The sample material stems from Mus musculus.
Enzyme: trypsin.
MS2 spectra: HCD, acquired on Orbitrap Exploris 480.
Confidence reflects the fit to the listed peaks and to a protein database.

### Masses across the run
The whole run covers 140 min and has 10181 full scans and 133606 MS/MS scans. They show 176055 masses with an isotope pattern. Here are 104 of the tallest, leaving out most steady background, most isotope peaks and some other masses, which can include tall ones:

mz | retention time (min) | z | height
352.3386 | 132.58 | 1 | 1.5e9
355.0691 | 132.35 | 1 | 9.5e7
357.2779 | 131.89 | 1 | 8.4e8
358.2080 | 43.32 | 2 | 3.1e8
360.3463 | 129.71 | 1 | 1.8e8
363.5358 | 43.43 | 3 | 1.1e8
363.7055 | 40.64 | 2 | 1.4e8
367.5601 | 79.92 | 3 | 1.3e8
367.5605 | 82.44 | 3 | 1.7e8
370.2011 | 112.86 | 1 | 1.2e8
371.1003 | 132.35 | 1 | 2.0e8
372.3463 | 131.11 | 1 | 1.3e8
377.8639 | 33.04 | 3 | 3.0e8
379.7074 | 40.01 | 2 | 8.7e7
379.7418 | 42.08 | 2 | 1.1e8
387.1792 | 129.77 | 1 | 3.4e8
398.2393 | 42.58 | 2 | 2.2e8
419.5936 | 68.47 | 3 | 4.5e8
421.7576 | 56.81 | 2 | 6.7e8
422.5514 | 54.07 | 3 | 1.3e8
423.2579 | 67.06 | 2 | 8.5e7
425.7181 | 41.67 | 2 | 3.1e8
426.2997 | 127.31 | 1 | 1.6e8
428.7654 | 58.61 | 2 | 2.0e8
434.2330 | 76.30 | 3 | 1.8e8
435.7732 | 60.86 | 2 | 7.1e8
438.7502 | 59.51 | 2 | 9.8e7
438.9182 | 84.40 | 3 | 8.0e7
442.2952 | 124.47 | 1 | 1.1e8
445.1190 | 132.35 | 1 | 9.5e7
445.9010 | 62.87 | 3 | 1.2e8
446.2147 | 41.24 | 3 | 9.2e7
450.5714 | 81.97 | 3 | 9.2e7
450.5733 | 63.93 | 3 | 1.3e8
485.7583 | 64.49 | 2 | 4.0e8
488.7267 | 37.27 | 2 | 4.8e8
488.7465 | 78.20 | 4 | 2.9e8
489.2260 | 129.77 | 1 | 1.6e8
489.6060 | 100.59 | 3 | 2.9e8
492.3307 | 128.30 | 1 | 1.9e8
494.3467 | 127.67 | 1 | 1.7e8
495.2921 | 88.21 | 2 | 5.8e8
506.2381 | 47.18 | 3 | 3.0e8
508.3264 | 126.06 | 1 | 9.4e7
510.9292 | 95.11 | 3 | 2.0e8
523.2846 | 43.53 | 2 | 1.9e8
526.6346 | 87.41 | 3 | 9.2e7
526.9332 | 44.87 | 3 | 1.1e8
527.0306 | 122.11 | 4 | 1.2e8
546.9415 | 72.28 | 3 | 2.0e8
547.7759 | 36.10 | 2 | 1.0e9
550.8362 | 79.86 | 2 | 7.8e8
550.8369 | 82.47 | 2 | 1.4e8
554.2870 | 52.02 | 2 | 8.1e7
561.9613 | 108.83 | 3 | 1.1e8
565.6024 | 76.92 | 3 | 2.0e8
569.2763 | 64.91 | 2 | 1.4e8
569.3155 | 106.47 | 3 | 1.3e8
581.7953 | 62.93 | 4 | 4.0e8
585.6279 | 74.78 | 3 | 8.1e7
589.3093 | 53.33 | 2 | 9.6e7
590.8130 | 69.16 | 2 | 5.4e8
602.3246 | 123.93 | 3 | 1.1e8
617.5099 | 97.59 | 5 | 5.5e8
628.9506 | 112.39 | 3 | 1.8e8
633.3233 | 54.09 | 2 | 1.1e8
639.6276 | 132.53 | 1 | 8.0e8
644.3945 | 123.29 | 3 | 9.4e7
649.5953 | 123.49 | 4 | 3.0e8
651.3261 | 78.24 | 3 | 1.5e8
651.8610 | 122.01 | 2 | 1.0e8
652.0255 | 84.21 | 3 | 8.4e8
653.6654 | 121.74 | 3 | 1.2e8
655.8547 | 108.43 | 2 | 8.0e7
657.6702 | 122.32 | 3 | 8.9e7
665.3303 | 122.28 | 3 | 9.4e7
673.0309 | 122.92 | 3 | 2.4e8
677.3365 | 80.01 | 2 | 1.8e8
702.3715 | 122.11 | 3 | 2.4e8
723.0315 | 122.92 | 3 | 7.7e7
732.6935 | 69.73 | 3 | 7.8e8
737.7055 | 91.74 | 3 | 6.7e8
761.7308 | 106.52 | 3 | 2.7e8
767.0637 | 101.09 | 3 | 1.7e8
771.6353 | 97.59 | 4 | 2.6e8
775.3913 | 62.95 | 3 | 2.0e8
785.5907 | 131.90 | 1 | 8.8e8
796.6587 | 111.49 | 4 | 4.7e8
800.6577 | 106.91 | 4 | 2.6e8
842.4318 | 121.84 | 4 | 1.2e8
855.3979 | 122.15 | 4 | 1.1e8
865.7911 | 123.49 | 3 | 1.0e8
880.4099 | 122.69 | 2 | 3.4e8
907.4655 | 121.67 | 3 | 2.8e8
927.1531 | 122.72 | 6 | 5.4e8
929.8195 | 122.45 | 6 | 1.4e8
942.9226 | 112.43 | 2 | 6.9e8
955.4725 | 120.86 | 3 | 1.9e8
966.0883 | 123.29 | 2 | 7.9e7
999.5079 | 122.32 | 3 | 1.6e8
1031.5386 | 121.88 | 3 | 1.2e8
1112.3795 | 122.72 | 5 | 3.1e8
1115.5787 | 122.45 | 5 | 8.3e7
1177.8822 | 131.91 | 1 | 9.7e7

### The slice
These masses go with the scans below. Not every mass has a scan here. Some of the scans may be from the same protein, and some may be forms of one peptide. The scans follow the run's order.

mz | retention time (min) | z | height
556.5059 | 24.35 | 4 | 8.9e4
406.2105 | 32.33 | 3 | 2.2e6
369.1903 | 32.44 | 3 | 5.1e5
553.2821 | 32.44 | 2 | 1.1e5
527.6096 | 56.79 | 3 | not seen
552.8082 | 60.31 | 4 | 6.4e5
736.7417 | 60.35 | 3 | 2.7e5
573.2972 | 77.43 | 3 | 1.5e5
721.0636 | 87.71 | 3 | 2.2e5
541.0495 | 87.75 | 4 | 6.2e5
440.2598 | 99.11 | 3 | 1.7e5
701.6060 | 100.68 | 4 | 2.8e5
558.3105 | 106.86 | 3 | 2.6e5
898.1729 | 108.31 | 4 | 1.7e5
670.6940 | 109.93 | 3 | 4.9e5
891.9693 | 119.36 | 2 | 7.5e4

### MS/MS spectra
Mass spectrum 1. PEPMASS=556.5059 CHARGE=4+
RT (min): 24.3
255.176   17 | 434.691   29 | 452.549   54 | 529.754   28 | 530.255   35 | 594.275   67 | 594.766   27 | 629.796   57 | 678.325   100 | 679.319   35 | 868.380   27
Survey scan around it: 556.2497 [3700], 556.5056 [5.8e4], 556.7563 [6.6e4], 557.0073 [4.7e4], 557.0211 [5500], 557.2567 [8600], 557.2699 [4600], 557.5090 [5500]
Plausible peptides:
  KDEHESAAPAEGEGGSDRQPR: 60%
  another sequence or form: 40%
Ion assignments: b8^2 = 434.691, y13^3 = 452.549, y10^2 = 529.754, y10^2+i = 530.255, y11^2 = 594.275, y12^2 = 629.796, y13^2 = 678.325, b8 = 868.380

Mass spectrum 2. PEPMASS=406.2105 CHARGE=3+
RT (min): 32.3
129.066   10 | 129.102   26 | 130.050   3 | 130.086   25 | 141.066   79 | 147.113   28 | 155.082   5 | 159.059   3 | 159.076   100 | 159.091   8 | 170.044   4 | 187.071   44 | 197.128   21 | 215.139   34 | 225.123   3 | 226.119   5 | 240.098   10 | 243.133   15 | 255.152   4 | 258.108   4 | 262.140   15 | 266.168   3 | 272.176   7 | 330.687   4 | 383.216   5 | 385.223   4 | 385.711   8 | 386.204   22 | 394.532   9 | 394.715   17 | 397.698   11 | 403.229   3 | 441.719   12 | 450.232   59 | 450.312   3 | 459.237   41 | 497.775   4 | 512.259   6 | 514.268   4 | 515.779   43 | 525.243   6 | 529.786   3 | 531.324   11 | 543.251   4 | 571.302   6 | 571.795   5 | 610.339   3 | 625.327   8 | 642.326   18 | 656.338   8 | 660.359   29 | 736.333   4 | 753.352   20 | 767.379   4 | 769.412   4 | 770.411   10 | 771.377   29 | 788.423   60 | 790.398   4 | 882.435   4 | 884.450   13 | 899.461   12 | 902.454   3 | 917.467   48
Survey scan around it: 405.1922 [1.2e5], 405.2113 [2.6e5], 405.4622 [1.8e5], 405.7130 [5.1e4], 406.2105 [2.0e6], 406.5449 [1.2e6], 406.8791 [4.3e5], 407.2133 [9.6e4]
Plausible peptides:
  GEIEQERIDK: 70%
  GEIEQERLDK: 30%
These differ only by I and L, which have the same mass.
Ion assignments (top candidate): y1-18 = 129.102, y1-17 = 130.086, y1 = 147.113, a2 = 159.076, b2 = 187.071, EI-28 internal = 215.139, EI-18 internal = 225.123, EQ-18 internal = 240.098, EI internal = 243.133, EQ internal = 258.108, y2 = 262.140, y4^2 = 266.168, y5^2 = 330.687, y6-18^2 = 385.711, y6-17^2 = 386.204, y6^2 = 394.715, y7-18^2 = 450.232, y7^2 = 459.237, y8^2 = 515.779, y4 = 531.324, EQER internal = 543.251, y6-18 = 770.411, y6 = 788.423, y7-18 = 899.461, y7 = 917.467

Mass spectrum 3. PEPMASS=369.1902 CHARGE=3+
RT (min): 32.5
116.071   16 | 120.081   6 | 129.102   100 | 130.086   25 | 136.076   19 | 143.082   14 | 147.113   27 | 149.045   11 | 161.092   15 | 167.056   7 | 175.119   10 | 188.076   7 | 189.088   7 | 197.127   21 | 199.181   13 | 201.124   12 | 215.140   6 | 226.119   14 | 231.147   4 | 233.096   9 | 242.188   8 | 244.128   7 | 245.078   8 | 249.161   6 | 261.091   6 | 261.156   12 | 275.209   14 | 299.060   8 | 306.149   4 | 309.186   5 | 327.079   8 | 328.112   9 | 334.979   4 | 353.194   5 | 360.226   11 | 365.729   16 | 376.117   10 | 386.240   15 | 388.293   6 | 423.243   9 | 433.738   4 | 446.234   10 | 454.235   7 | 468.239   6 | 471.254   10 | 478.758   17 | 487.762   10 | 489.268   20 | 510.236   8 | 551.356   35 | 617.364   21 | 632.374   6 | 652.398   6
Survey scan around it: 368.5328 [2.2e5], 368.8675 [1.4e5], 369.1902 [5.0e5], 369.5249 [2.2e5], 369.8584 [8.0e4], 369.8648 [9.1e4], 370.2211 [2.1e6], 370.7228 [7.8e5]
Plausible peptides:
  MEDIKEVNK: 99%
Ion assignments: y1-18 = 129.102, y1-17 = 130.086, y1 = 147.113, a2 = 233.096, y2-17 = 244.128, b2 = 261.091, y2 = 261.156, y5^2 = 309.186, y3 = 360.226, y6^2 = 365.729, b3 = 376.117, y7^2 = 423.243, y4-18 = 471.254, y8-18^2 = 478.758, y8^2 = 487.762, y4 = 489.268, y5 = 617.364

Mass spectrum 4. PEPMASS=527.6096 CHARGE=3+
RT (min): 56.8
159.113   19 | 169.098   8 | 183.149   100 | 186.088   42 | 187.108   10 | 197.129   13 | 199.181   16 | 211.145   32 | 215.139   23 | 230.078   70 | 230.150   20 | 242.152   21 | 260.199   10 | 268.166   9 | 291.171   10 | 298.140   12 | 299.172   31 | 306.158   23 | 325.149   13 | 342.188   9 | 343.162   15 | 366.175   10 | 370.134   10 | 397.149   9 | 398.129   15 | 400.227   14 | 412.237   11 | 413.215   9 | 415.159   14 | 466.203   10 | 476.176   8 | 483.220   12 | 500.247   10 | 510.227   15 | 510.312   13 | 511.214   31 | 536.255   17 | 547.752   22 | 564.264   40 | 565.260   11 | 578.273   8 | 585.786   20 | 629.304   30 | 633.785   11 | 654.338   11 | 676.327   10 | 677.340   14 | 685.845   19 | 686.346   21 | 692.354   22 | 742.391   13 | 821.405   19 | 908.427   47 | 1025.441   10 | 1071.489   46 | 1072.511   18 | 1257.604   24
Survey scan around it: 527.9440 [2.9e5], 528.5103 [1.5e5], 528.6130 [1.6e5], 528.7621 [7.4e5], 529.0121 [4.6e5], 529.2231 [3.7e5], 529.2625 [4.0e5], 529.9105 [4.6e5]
Plausible peptides: unknown

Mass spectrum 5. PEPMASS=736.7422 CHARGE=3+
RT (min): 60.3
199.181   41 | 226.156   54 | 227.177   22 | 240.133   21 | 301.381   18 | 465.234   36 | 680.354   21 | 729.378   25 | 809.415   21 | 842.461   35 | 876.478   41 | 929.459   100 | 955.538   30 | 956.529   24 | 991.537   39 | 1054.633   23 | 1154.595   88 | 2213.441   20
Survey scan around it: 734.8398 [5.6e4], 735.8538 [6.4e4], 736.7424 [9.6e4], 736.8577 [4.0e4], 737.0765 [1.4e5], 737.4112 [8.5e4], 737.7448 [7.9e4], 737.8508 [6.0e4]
Plausible peptides:
  ILTEKEQIVPKPEEEVAQK: 90%
Ion assignments: a2 = 199.181, PK internal = 226.156, b2 = 227.177, y8^2 = 465.234, b7 = 842.461, y15^2 = 876.478, y8 = 929.459, b8 = 955.538, y17^2 = 991.537, b9 = 1054.633, y10 = 1154.595

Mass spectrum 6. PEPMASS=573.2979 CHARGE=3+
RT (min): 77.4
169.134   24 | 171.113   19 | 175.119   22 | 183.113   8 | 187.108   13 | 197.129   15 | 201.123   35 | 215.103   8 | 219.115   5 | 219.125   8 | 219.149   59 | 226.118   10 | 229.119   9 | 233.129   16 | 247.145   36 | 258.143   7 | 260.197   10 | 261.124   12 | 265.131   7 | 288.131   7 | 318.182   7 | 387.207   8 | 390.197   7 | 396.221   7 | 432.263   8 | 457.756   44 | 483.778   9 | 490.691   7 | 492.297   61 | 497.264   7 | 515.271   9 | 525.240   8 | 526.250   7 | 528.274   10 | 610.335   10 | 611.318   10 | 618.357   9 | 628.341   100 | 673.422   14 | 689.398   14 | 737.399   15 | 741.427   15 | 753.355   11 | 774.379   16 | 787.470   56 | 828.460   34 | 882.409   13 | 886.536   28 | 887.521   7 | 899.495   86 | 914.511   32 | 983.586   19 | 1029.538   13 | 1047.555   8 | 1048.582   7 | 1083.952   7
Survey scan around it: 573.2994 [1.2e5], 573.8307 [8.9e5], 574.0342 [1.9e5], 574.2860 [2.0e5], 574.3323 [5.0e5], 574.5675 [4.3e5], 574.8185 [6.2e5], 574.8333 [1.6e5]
Plausible peptides:
  EVFVDVDPQASDKLR: 90%
Ion assignments: y1 = 175.119, a2 = 201.123, b2 = 229.119, y8^2 = 457.756, y13^3 = 497.264, y9^2 = 515.271, y5 = 618.357, y6 = 689.398, y8 = 914.511, y9 = 1029.538
Apparently also in the isolation window: VFASLPQVER, 2+, precursor 573.32. Ions: b2 = 247.145, b3 = 318.182, y5 = 628.341, y6 = 741.427, y7 = 828.460, y8 = 899.495

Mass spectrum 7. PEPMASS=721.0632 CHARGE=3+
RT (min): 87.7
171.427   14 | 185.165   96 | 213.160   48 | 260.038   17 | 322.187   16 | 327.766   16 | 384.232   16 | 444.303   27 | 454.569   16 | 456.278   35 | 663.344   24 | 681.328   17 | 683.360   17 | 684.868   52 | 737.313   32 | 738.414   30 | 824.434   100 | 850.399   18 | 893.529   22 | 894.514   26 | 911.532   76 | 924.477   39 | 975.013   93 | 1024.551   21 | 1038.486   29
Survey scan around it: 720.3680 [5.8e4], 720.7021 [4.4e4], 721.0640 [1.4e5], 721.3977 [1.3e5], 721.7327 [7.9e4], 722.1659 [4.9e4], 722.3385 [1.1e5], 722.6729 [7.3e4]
Plausible peptides:
  LVTSIGDVVNHDPVVGDRLR: 90%
Ion assignments: a2 = 185.165, b2 = 213.160, y3 = 444.303, y8^2 = 456.278, y13^2 = 738.414, y15^2 = 824.434, y8-18 = 893.529, y8-17 = 894.514, y8 = 911.532, y17^2 = 924.477, y18^2 = 975.013, y19^2 = 1024.551

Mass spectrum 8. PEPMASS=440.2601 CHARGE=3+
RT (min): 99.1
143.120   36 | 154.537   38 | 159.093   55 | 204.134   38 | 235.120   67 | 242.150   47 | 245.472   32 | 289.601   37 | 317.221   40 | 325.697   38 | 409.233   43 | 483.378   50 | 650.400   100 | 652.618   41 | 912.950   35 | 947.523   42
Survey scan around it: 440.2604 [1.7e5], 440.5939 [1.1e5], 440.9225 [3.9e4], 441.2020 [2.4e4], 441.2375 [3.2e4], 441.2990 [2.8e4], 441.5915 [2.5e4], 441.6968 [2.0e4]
Plausible peptides:
  IQLQWPHVLGK: 90%
Ion assignments: immonium W = 159.093, y2 = 204.134, PH internal = 235.120, b2 = 242.150, y3 = 317.221, y6^2 = 325.697, y6 = 650.400, y8-17 = 947.523

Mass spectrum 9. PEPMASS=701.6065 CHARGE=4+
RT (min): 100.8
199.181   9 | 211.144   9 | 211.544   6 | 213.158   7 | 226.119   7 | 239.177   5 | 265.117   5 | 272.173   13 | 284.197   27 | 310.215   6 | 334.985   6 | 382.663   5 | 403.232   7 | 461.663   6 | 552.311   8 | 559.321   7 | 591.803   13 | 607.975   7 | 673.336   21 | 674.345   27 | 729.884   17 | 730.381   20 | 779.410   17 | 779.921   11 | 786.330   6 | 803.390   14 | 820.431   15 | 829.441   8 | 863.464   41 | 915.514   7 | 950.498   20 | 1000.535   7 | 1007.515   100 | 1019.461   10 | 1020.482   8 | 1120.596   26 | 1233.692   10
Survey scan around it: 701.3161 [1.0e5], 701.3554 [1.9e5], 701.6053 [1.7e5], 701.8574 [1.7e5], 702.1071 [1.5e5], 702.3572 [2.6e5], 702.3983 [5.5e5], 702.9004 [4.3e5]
Plausible peptides:
  HNGIDGLIPHQYIVVQDTEDGVVER: 90%
Ion assignments: y3 = 403.232, y5 = 559.321, b11^2 = 591.803, b12^2 = 673.336, y6 = 674.345, b13^2 = 729.884, b13^2+i = 730.381, b14^2 = 779.410, y7 = 803.390, b8 = 820.431, b17^2 = 950.498, y9 = 1019.461
Apparently also in the isolation window: VALIGSPVDLTYR, 2+, precursor 702.40. Ions: b3 = 284.197, y4 = 552.311, y7 = 863.464, y9 = 1007.515, y10 = 1120.596, y11 = 1233.692

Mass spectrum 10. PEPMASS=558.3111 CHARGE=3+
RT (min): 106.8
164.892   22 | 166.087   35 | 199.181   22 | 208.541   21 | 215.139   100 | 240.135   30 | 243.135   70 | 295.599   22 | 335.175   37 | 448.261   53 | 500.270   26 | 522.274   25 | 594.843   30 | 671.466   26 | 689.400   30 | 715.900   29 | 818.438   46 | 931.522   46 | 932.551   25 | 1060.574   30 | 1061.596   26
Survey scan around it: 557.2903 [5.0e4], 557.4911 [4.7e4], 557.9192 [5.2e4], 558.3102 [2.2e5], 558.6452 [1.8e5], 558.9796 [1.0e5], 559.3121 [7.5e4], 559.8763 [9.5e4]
Plausible peptides:
  LELEKELELQIGMK: 99%
Ion assignments: a2 = 215.139, b2 = 243.135, y3 = 335.175, y4 = 448.261, ELEK internal = 500.270, y9-17^2 = 522.274, y10^2 = 594.843, y6 = 689.400, y12^2 = 715.900, y7 = 818.438, y8 = 931.522, y9 = 1060.574

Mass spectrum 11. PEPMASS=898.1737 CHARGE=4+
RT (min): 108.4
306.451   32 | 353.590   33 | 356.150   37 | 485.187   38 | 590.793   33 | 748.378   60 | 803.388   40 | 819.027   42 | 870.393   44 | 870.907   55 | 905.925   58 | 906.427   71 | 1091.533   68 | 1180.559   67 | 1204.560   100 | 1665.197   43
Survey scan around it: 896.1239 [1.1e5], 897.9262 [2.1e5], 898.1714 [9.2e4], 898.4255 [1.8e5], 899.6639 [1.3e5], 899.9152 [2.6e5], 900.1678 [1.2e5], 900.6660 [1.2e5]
Plausible peptides:
  EAGHGTQKEEIPEEELAEDVEEIDHAERELR selected as M+2: 60%
  another sequence or form: 40%
Ion assignments: PEEE internal = 485.187, b11^2 = 590.793, y12^2 = 748.378, y20^3 = 803.388, y15^2 = 905.925, y15^2+i = 906.427, y18^2 = 1091.533, b11 = 1180.559, y20^2 = 1204.560

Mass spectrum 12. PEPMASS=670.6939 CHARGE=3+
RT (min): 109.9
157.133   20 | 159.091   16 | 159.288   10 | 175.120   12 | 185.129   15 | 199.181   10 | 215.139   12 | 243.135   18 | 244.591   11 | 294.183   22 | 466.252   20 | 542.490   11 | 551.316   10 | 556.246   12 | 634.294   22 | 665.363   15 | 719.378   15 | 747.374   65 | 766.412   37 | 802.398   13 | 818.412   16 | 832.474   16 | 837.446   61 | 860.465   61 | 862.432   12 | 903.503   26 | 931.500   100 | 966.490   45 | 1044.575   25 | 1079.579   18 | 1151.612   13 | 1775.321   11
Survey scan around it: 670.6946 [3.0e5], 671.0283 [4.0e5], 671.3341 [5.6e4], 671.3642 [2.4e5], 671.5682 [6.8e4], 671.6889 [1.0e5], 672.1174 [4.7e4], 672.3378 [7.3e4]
Plausible peptides:
  ARNEYLLALEATNASVFK: 99%
Ion assignments: LA-28 internal = 157.133, LA internal = 185.129, LE-28 internal = 215.139, LE internal = 243.135, y2 = 294.183, b8^2 = 466.252, y5 = 551.316, b5 = 634.294, y6 = 665.363, b6 = 747.374, y7 = 766.412, a7 = 832.474, y8 = 837.446, b7 = 860.465, a8 = 903.503, b8 = 931.500, y9 = 966.490, b9 = 1044.575, y10 = 1079.579

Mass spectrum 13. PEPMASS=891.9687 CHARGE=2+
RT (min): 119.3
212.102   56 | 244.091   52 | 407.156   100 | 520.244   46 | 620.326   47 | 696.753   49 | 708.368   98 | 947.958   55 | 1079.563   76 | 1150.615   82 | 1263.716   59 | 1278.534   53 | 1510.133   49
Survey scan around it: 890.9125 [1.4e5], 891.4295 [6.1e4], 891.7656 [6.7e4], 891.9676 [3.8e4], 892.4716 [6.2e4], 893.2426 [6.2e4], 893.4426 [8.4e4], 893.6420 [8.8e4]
Compared with scan 12, the neutral mass is about 227.14 Da lighter. Recurring here: that scan's y10. Shifted by that mass: that scan's b5 to 407.156 (b3 here), b6 to 520.244 (b4 here).
Plausible peptides:
  NEYLLALEATNASVFK: 90%
Ion assignments: b2 = 244.091, b3 = 407.156, b4 = 520.244, y10 = 1079.563, y11 = 1150.615, y12 = 1263.716

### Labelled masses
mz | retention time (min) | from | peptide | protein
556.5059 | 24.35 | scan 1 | KDEHESAAPAEGEGGSDRQPR (uncertain) | Terf2, if the peptide is right
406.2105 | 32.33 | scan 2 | GEIEQERIDK (I or L uncertain) | Atp2b1 (or a close relative)
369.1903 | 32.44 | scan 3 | MEDIKEVNK | Rufy1
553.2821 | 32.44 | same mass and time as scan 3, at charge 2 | MEDIKEVNK | Rufy1
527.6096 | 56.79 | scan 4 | unlabelled | -
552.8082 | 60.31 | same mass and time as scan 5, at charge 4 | ILTEKEQIVPKPEEEVAQK | Rpl17
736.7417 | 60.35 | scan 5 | ILTEKEQIVPKPEEEVAQK | Rpl17
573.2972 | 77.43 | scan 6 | EVFVDVDPQASDKLR | Ndufaf7
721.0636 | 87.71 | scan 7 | LVTSIGDVVNHDPVVGDRLR | Pygb
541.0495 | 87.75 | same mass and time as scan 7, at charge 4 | LVTSIGDVVNHDPVVGDRLR | Pygb
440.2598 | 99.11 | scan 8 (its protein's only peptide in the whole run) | IQLQWPHVLGK | Aoah (rests on one peptide)
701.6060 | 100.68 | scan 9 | HNGIDGLIPHQYIVVQDTEDGVVER | Srgap2
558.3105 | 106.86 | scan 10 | LELEKELELQIGMK | Rufy1
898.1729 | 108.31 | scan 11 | EAGHGTQKEEIPEEELAEDVEEIDHAERELR selected as M+2 (uncertain) | Atp2b1, if the peptide is right
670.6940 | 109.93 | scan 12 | ARNEYLLALEATNASVFK | Srgap2
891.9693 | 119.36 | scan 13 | NEYLLALEATNASVFK | Srgap2

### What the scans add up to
- Scans 3 and 10: 2 peptides of RUN and FYVE domain-containing protein 1 (Rufy1, Q8BIJ7). These scans cover residues 419-432 and 628-636 of its 712 residues.
- Scans 9, 12 and 13: 3 peptides of SLIT-ROBO Rho GTPase-activating protein 2 (Srgap2, Q91Z67). These scans cover residues 249-266 and 770-794 of its 1071 residues.